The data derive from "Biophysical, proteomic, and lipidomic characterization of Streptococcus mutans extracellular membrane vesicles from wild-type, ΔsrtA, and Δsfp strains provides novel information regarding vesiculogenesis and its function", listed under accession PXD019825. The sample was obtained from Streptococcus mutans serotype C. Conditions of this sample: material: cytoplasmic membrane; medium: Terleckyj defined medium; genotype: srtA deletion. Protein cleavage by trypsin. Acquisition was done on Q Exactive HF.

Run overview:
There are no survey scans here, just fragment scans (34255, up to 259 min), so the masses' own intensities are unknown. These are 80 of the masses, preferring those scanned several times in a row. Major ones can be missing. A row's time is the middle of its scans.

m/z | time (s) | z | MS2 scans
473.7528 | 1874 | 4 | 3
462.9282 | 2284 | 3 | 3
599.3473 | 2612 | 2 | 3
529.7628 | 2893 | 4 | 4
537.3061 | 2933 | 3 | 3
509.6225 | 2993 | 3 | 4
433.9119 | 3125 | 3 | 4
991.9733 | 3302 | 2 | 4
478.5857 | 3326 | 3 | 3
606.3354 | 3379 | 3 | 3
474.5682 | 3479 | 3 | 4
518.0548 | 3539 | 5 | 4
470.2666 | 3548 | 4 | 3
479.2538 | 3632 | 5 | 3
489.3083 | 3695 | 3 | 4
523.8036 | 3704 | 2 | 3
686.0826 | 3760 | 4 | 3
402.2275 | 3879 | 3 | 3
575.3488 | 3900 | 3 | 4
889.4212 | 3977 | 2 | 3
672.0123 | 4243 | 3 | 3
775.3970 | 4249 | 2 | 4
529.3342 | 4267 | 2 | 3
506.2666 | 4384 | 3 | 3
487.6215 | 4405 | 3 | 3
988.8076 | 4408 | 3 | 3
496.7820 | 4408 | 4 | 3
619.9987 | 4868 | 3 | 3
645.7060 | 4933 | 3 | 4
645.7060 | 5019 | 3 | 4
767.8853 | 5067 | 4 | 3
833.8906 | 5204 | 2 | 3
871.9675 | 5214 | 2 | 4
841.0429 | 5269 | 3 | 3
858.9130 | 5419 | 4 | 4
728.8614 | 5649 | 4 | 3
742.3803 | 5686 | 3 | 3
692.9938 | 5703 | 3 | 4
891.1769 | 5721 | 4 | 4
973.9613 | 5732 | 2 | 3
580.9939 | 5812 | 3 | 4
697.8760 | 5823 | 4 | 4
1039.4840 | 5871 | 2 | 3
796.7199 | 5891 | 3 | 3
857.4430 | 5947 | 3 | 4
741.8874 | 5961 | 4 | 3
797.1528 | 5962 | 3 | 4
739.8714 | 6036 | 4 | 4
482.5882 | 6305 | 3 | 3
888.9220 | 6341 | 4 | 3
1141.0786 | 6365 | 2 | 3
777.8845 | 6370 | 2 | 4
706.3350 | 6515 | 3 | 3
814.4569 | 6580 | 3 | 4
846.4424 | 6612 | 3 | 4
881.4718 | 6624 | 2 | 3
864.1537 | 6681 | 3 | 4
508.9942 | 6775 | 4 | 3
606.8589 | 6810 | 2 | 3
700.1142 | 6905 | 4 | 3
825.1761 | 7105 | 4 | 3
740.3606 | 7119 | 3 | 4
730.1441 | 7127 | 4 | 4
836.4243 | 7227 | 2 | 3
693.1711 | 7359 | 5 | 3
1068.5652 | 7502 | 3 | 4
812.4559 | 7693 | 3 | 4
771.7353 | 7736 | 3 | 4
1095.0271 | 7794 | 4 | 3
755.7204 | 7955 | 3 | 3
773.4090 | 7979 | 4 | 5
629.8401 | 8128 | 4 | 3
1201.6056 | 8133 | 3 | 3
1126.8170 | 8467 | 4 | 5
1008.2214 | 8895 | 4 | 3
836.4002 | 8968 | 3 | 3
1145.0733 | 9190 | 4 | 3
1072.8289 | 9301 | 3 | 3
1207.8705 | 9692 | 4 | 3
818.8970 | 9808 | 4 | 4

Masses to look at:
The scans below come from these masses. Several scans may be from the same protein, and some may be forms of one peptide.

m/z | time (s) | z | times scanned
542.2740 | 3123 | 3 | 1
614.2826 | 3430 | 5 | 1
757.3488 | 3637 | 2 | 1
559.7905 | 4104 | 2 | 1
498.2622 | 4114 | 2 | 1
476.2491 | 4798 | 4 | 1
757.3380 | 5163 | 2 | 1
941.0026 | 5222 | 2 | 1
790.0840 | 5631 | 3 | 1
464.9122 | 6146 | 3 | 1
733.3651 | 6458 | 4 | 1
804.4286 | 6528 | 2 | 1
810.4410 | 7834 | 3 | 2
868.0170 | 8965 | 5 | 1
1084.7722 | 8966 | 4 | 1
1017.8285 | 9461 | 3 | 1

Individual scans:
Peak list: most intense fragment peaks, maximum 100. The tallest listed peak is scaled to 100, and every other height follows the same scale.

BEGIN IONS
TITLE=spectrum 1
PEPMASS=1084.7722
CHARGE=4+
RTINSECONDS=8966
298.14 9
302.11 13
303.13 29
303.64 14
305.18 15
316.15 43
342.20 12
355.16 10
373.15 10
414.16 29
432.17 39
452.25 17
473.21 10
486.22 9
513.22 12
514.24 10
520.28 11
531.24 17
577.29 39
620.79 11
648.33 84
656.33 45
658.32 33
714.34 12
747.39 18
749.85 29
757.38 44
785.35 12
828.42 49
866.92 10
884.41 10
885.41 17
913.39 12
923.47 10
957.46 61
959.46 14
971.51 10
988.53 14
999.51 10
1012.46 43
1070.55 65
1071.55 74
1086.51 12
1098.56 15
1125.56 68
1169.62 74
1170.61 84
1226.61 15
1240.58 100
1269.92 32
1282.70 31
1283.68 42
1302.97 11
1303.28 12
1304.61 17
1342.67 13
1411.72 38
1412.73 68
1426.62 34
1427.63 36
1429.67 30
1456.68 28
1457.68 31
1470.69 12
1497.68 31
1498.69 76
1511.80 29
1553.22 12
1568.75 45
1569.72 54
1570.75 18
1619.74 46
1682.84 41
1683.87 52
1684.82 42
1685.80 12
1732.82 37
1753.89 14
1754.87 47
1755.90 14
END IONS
Peptide call: SQSEVLDATNSVFTHLMDETVGEILYDDTHQLVAGSSAQK
Est. probability: 0.90
Protein: a variant or close relative of ATP-dependent helicase/nuclease subunit A (addA, Q8DT76)
Fragment matches:
- 303.13: b3
- 316.15: y7-NH3(2+)
- 414.16: b4-H2O
- 432.17: b4
- 513.22: b5-H2O
- 520.28: y5
- 531.24: b5
- 577.29: y6
- 648.33: y7
- 747.39: y8
- 866.92: y16(2+)
- 923.47: y17(2+)
- 971.51: y10-NH3
- 988.53: y10
- 1456.68: y14
- 1457.68: y14+i
- 1470.69: y27-H2O(2+)
- 1553.22: y28(2+)
- 1619.74: y15
- 1732.82: y16
Likely co-fragmented peptide: VSAERDPEQIDWAADGVEIVLEATGFFASK (3+), giving y3 305.18, y4 452.25, y6 656.33, y7 757.38, y8 828.42, b8 884.41, y9 957.46, b9 1012.46, y10 1070.55, y12 1282.70, b13 1497.68, y16 1682.84, y17 1753.89

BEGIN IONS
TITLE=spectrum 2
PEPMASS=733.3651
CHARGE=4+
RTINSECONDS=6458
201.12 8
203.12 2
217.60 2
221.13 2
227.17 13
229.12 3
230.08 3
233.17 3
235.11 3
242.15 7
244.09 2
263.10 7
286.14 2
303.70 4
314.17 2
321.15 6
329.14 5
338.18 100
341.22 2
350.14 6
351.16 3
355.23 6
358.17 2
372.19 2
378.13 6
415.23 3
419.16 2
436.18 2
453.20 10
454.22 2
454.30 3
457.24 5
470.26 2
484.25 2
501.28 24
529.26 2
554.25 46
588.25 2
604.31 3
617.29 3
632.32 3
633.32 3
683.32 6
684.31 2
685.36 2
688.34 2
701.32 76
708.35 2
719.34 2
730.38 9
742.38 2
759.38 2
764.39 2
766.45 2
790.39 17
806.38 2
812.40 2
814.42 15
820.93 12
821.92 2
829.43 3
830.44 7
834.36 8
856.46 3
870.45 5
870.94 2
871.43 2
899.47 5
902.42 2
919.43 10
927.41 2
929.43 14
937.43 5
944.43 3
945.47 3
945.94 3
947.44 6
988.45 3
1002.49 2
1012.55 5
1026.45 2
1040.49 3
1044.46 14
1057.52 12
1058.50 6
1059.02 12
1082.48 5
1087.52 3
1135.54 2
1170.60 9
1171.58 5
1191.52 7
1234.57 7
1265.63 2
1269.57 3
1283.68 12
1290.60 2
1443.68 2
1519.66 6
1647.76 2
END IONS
Peptide call: ILQDKSEQDLLKNDVFDDLFTDYR
Est. probability: 0.99
Protein: ATP-dependent helicase/nuclease subunit A (addA, Q8DT76)
Fragment matches:
- 201.12: int. DL-CO
- 227.17: b2
- 229.12: int. DL
- 230.08: int. ND
- 235.11: int. FD-CO
- 242.15: int. LQ
- 244.09: int. QD
- 263.10: int. FD
- 321.15: y2-NH3
- 329.14: int. NDV
- 338.18: y2
- 351.16: y5(2+)
- 355.23: b3
- 358.17: int. KND
- 372.19: int. QDK
- 378.13: int. FDD
- 436.18: y3-NH3
- 453.20: y3
- 457.24: int. KNDV
- 470.26: b4
- 529.26: b9(2+)
- 554.25: y4
- 683.32: y5-H2O
- 701.32: y5
- 814.42: b7
- 820.93: b14(2+)
- 870.45: b15(2+)
- 929.43: y7
- 1026.45: y8-H2O
- 1040.49: b9-NH3
- 1044.46: y8
- 1057.52: b9
- 1059.02: b18(2+)
- 1170.60: b10
- 1191.52: y9
- 1283.68: b11
- 1290.60: y10
- 1519.66: y12
- 1647.76: y13
Likely co-fragmented peptide: M[Oxidation]VDGVVLVVDAYEGTMPQTR (3+), giving b4 419.16, y4 501.28, b6 617.29, y5 632.32, b7 730.38, y7 790.39, y8 919.43

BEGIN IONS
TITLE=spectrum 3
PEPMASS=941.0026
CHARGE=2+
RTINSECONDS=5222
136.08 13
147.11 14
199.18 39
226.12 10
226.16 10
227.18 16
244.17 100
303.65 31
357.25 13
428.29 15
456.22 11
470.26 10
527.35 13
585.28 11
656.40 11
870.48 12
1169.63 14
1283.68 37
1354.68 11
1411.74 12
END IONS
Peptide call: ILENQNDLADVEVALPK
Est. probability: 0.99
Protein: ATP-dependent helicase/nuclease subunit A (addA, Q8DT76)
Fragment matches:
- 147.11: y1
- 199.18: a2
- 226.16: y2-H2O
- 227.18: b2
- 244.17: y2
- 357.25: y3
- 428.29: y4
- 470.26: b4
- 527.35: y5
- 656.40: y6
- 870.48: y8
- 1169.63: y11
- 1283.68: y12
- 1411.74: y13

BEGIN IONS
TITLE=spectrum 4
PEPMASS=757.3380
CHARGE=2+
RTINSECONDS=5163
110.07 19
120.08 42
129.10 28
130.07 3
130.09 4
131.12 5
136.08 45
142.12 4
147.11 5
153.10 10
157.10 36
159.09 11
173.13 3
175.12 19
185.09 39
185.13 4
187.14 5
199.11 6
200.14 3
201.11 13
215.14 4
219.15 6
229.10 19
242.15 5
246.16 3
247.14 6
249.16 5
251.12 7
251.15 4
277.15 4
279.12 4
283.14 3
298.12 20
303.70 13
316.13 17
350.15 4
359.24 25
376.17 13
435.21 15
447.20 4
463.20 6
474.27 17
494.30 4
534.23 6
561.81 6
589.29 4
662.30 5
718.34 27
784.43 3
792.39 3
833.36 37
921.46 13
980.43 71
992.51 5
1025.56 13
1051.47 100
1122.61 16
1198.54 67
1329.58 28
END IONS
Peptide call: SPMFAFDEDDLAR
Est. probability: 0.99
Protein: ATP-dependent helicase/nuclease subunit A (addA, Q8DT76)
Fragment matches:
- 120.08: imm. F
- 157.10: a2
- 175.12: y1
- 185.09: b2
- 185.13: int. LA
- 201.11: int. PM-CO
- 229.10: int. PM
- 246.16: y2
- 279.12: int. MF
- 298.12: b3-H2O
- 316.13: b3
- 350.15: int. MFA
- 359.24: y3
- 376.17: int. PMF
- 435.21: a4
- 447.20: int. PMFA
- 463.20: b4
- 474.27: y4
- 534.23: b5
- 718.34: y6
- 833.36: y7
- 980.43: y8
- 1051.47: y9
- 1198.54: y10
- 1329.58: y11

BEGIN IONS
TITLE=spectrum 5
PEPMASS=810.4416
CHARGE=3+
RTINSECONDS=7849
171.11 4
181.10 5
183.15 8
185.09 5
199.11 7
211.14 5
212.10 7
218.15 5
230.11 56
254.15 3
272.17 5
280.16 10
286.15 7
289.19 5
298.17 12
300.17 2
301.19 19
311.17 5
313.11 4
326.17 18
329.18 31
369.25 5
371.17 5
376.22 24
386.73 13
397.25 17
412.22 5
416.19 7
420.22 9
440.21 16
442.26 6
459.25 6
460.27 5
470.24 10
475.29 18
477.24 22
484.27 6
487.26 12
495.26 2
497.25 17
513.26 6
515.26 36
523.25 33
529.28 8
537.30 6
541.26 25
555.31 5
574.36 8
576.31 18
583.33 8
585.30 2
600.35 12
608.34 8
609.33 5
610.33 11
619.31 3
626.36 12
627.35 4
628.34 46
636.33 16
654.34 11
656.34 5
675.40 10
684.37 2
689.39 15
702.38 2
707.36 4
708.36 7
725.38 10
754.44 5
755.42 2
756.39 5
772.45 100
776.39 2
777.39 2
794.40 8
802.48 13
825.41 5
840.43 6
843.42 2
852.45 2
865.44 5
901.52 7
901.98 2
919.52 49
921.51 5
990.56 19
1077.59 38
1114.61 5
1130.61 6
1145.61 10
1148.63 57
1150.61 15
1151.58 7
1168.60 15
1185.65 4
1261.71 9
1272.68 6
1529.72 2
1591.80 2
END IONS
Peptide call: none found

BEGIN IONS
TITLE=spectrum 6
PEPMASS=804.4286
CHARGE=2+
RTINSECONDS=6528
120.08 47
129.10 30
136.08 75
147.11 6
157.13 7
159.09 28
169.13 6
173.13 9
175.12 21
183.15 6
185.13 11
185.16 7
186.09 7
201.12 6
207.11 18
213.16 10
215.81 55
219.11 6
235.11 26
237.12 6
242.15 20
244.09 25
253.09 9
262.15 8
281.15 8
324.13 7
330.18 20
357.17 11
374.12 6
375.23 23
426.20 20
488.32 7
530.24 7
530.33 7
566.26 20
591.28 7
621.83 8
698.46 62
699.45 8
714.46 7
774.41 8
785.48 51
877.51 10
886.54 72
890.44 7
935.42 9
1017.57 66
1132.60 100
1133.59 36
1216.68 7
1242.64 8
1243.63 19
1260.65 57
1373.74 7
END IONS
Peptide call: FSIQDMTSPLILSR
Est. probability: 0.99
Protein: ATP-dependent helicase/nuclease subunit A (addA, Q8DT76)
Fragment matches:
- 120.08: imm. F
- 173.13: int. SI-CO
- 175.12: y1
- 201.12: int. SI
- 207.11: a2
- 235.11: b2
- 242.15: int. IQ
- 244.09: int. QD
- 262.15: y2
- 330.18: b3-H2O
- 357.17: int. IQD
- 375.23: y3
- 488.32: y4
- 591.28: b5
- 621.83: y11-H2O(2+)
- 698.46: y6
- 785.48: y7
- 886.54: y8
- 1017.57: y9
- 1132.60: y10
- 1242.64: y11-H2O
- 1243.63: y11-NH3
- 1260.65: y11
- 1373.74: y12

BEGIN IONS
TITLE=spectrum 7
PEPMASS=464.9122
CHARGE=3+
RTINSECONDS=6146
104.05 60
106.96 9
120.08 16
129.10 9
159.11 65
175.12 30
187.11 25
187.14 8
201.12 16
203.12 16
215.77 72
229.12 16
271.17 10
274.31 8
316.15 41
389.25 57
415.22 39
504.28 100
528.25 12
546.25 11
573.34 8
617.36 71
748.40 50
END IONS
Peptide call: SVEVMVMLDTLR
Est. probability: 0.99
Protein: ATP-dependent helicase/nuclease subunit A (addA, Q8DT76)
Fragment matches:
- 104.05: imm. M
- 159.11: a2
- 175.12: y1
- 187.11: b2
- 201.12: int. VE-CO
- 229.12: int. VE
- 271.17: y2-NH3
- 316.15: b3
- 389.25: y3
- 415.22: b4
- 504.28: y4
- 528.25: b5-H2O
- 546.25: b5
- 617.36: y5
- 748.40: y6

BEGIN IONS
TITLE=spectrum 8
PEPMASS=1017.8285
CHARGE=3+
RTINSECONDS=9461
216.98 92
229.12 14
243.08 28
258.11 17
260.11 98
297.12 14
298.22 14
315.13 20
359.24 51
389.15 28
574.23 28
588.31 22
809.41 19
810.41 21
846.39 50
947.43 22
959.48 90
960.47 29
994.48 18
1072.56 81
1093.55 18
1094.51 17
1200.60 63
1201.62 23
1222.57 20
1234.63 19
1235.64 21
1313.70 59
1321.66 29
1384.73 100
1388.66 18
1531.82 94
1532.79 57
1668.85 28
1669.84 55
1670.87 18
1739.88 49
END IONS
Peptide call: MQENAFEFSDIAHFAIQILEENDAIR
Est. probability: 0.90
Protein: ATP-dependent helicase/nuclease subunit A (addA, Q8DT76)
Fragment matches:
- 229.12: int. DI
- 243.08: b2-NH3
- 258.11: int. QE
- 260.11: b2
- 297.12: int. ENA-H2O
- 315.13: int. ENA
- 359.24: y3
- 389.15: b3
- 574.23: b5
- 588.31: y5
- 846.39: y7
- 959.48: y8
- 1072.56: y9
- 1200.60: y10
- 1313.70: y11
- 1384.73: y12
- 1531.82: y13
- 1668.85: y14
- 1669.84: y14+i
- 1739.88: y15

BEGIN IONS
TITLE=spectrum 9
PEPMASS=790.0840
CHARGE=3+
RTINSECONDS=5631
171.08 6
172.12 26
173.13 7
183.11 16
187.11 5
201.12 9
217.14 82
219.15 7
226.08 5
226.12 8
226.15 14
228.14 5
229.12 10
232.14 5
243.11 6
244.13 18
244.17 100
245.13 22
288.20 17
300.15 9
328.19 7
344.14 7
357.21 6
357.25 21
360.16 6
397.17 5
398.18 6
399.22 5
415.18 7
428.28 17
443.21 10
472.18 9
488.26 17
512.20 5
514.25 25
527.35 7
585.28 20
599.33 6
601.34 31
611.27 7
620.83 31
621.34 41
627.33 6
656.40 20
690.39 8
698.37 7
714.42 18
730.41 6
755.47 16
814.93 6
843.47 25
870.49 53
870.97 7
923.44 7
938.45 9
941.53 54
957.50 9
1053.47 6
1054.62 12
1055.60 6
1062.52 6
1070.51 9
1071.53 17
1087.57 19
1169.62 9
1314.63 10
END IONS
Against scan 3, this peptide measures about 487.24 Da heavier. Recurring here: scan 3's y2, y3, y4, y5, y6, y8 and y11. Moved by the same mass: that scan's b2 to 714.42 (b6 here), b4 to 957.50 (b8 here).
Peptide call: MIDKILENQNDLADVEVALPK
Est. probability: 0.99
Protein: ATP-dependent helicase/nuclease subunit A (addA, Q8DT76)
Fragment matches:
- 201.12: int. ID-CO
- 217.14: a2
- 226.15: y2-H2O
- 229.12: int. ID
- 243.11: int. NQ
- 244.13: int. DK
- 244.17: y2
- 245.13: b2
- 300.15: int. DLA
- 328.19: int. VEV
- 344.14: int. DVE
- 357.25: y3
- 360.16: b3
- 399.22: int. LADV
- 415.18: int. DLAD
- 428.28: y4
- 443.21: int. DVEV
- 472.18: int. NQND
- 488.26: b4
- 527.35: y5
- 601.34: b5
- 656.40: y6
- 714.42: b6
- 755.47: y7
- 843.47: b7
- 870.49: y8
- 941.53: y9
- 957.50: b8
- 1054.62: y10
- 1169.62: y11
- 1314.63: b11

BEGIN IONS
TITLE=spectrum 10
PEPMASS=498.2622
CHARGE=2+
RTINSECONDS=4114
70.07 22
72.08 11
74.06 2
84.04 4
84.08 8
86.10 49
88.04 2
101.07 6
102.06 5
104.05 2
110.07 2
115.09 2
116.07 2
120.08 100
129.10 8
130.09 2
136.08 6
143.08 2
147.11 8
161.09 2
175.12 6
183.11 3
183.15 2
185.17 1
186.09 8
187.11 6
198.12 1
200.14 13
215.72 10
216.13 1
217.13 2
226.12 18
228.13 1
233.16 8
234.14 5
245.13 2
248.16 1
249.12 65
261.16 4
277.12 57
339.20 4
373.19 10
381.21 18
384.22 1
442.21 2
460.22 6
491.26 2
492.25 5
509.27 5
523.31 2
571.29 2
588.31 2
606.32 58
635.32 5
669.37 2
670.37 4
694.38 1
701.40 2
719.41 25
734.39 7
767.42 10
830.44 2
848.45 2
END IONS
Peptide call: FELPQFSK
Est. probability: 0.99
Protein: ATP-dependent helicase/nuclease subunit A (addA, Q8DT76)
Fragment matches:
- 70.07: imm. P
- 84.04: imm. E-H2O
- 84.08: imm. K-NH3
- 86.10: imm. L/I
- 101.07: imm. Q
- 102.06: imm. E
- 120.08: imm. F
- 129.10: y1-H2O
- 130.09: y1-NH3
- 147.11: y1
- 198.12: int. PQ-CO
- 216.13: y2-H2O
- 226.12: int. PQ
- 234.14: y2
- 249.12: a2
- 277.12: b2
- 339.20: int. LPQ
- 373.19: int. PQF
- 381.21: y3
- 460.22: int. PQFS
- 491.26: y4-H2O
- 492.25: y4-NH3
- 509.27: y4
- 588.31: y5-H2O
- 606.32: y5
- 701.40: y6-H2O
- 719.41: y6
- 830.44: y7-H2O
- 848.45: y7

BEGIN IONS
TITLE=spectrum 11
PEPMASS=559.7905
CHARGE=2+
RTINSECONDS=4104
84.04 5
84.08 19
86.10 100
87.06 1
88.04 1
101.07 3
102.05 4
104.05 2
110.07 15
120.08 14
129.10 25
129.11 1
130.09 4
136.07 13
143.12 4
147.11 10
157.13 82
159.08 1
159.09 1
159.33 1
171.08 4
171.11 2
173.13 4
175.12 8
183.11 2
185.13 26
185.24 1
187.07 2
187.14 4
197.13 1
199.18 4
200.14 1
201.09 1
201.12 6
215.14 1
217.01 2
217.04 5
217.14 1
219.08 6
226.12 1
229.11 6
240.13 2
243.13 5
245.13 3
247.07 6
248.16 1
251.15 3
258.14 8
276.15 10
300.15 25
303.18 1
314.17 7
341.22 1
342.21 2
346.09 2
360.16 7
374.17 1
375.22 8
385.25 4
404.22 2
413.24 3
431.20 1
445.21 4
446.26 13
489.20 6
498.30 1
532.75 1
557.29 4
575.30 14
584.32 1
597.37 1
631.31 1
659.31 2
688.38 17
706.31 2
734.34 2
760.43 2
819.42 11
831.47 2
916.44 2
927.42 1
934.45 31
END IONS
Peptide call: ALDMLEAVEK
Est. probability: 0.99
Protein: ATP-dependent helicase/nuclease subunit A (addA, Q8DT76)
Fragment matches:
- 84.04: imm. E-H2O
- 84.08: imm. K-NH3
- 86.10: imm. L/I
- 88.04: imm. D
- 102.05: imm. E
- 104.05: imm. M
- 129.10: y1-H2O
- 130.09: y1-NH3
- 143.12: int. AV-CO
- 147.11: y1
- 157.13: a2
- 171.11: int. AV
- 185.13: b2
- 201.09: int. EA
- 201.12: int. LD-CO
- 215.14: int. LE-CO
- 217.14: int. ML-CO
- 219.08: int. DM-CO
- 229.11: int. LD
- 243.13: int. LE
- 245.13: int. ML
- 247.07: int. DM
- 258.14: y2-H2O
- 276.15: y2
- 300.15: b3
- 314.17: int. LEA
- 360.16: int. LDM
- 374.17: int. MLE
- 375.22: y3
- 431.20: b4
- 445.21: int. MLEA
- 446.26: y4
- 489.20: int. DMLE
- 557.29: y5-H2O
- 575.30: y5
- 688.38: y6
- 819.42: y7
- 916.44: y8-H2O
- 934.45: y8
Likely co-fragmented peptide: LKDDDFIAYVHLTK (3+), giving y2 248.16, y4 498.30, y5 597.37, y6 760.43, y7 831.47

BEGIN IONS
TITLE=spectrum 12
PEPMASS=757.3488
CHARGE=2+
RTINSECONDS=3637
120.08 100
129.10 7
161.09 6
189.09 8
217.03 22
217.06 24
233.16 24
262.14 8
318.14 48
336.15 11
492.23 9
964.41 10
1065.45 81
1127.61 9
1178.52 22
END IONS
Peptide call: TSFITDEDLTEDK
Est. probability: 0.99
Protein: ATP-dependent helicase/nuclease subunit A (addA, Q8DT76)
Fragment matches:
- 120.08: imm. F
- 129.10: y1-H2O
- 161.09: a2
- 189.09: b2
- 262.14: y2
- 318.14: b3-H2O
- 336.15: b3
- 492.23: y4
- 964.41: y8
- 1065.45: y9

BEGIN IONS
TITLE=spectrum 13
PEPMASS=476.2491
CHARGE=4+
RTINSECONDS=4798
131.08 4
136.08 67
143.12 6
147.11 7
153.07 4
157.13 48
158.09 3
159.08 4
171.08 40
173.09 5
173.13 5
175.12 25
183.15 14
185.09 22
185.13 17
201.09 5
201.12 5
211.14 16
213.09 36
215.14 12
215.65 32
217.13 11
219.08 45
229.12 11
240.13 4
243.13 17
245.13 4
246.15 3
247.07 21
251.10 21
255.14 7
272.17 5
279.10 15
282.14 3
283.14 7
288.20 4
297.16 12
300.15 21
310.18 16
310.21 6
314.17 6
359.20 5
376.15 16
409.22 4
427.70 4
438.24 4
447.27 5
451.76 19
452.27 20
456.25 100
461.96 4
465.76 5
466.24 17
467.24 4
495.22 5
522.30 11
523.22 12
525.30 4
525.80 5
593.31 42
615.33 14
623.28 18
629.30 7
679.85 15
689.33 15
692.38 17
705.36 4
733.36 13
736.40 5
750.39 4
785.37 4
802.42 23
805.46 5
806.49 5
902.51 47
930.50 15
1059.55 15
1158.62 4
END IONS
Compared with scan 11, this peptide measures about 783.40 Da heavier. Shared peaks include scan 11's b2, b3 and y1. Shifted by that mass: scan 11's y2 to 1059.55 (y8 here), y3 to 1158.62 (y9 here).
Peptide call: ALDMLEAVEKLNQHYK
Est. probability: 0.99
Protein: ATP-dependent helicase/nuclease subunit A (addA, Q8DT76)
Fragment matches:
- 136.08: imm. Y
- 147.11: y1
- 157.13: a2
- 185.13: b2
- 282.14: b3-H2O
- 300.15: b3
- 310.18: y2
- 314.17: int. LEA
- 465.76: y7(2+)
- 615.33: y10(2+)
- 679.85: y11(2+)
- 689.33: y5
- 736.40: y12(2+)
- 802.42: y6
- 930.50: y7
- 1059.55: y8
- 1158.62: y9

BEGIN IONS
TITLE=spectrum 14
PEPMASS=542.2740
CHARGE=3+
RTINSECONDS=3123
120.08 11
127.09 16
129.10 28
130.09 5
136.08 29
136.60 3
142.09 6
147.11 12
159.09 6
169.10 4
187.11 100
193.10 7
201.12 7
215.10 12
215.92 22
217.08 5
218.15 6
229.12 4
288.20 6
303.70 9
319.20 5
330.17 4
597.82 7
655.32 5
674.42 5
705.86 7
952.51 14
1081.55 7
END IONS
Peptide call: DVTDLEDYKQVTAK
Est. probability: 0.99
Protein: ATP-dependent helicase/nuclease subunit A (addA, Q8DT76)
Fragment matches:
- 129.10: y1-H2O
- 130.09: y1-NH3
- 136.08: imm. Y
- 147.11: y1
- 187.11: a2
- 201.12: y2-NH3
- 215.10: b2
- 217.08: int. TD
- 218.15: y2
- 229.12: int. DL
- 319.20: y3
- 330.17: int. TDL
- 597.82: y10(2+)
- 655.32: y11(2+)
- 674.42: y6
- 705.86: y12(2+)
- 952.51: y8
- 1081.55: y9

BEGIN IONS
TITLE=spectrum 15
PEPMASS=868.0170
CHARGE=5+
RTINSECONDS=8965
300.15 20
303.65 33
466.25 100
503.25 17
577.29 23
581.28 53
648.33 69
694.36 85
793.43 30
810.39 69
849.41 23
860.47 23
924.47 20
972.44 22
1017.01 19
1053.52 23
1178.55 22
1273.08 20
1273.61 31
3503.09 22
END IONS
Peptide call: SQSEVLDATNSVFTHLMDETVGEILYDDTHQLVAGSSAQK
Est. probability: 0.60
Not ruled out: other (confidence 0.40)
Protein: a variant or close relative of ATP-dependent helicase/nuclease subunit A (addA, Q8DT76), if the peptide is right
Fragment matches:
- 300.15: int. LDA
- 503.25: y5-NH3
- 577.29: y6
- 648.33: y7
- 810.39: y15(2+)
- 860.47: y9

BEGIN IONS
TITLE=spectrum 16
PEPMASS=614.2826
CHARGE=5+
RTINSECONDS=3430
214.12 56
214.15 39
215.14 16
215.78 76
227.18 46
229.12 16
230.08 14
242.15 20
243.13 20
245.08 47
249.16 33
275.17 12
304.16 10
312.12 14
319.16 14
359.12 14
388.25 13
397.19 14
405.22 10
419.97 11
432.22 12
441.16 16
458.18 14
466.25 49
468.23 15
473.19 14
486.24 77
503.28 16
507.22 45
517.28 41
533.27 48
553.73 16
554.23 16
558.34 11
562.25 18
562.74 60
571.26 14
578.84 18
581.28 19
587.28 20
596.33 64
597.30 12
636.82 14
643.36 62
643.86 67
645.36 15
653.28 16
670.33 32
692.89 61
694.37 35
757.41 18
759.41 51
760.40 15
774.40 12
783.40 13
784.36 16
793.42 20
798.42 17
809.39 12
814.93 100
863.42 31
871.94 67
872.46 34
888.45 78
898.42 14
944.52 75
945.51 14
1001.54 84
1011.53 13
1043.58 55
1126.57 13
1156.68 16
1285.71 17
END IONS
Peptide call: QLYIDKYHEVMVDEYQDNNHTQER
Est. probability: 0.90
Protein: ATP-dependent helicase/nuclease subunit A (addA, Q8DT76)
Fragment matches:
- 214.15: a2
- 242.15: b2
- 304.16: y2
- 405.22: b3
- 432.22: y3
- 507.22: y8(2+)
- 533.27: y4
- 562.25: y9-H2O(2+)
- 562.74: y9-NH3(2+)
- 571.26: y9(2+)
- 587.28: b9-NH3(2+)
- 636.82: b10-NH3(2+)
- 670.33: y5
- 784.36: y6
- 809.39: b13-NH3(2+)
- 898.42: y7

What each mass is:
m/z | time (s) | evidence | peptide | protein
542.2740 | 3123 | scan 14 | DVTDLEDYKQVTAK | addA
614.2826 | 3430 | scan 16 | QLYIDKYHEVMVDEYQDNNHTQER | addA
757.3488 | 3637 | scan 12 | TSFITDEDLTEDK | addA
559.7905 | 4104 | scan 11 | ALDMLEAVEK | addA
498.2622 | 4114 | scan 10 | FELPQFSK | addA
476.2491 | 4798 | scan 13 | ALDMLEAVEKLNQHYK | addA
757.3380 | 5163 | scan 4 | SPMFAFDEDDLAR | addA
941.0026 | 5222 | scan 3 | ILENQNDLADVEVALPK | addA
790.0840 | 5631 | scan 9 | MIDKILENQNDLADVEVALPK | addA
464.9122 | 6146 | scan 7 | SVEVMVMLDTLR | addA
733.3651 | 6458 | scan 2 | ILQDKSEQDLLKNDVFDDLFTDYR | addA
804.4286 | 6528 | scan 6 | FSIQDMTSPLILSR | addA
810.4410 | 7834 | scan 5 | no label | -
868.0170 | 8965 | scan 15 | SQSEVLDATNSVFTHLMDETVGEILYDDTHQLVAGSSAQK (uncertain) | a variant or close relative of addA, if the peptide is right
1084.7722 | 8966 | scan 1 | SQSEVLDATNSVFTHLMDETVGEILYDDTHQLVAGSSAQK | a variant or close relative of addA
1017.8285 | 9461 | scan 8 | MQENAFEFSDIAHFAIQILEENDAIR | addA

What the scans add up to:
- Scans 1, 2, 3, 4, 6, 7, 8, 9, 10, 11, 12, 13, 14 and 16: 14 peptides of ATP-dependent helicase/nuclease subunit A (addA, Q8DT76) or of its close relatives. Scan 15 may belong here too.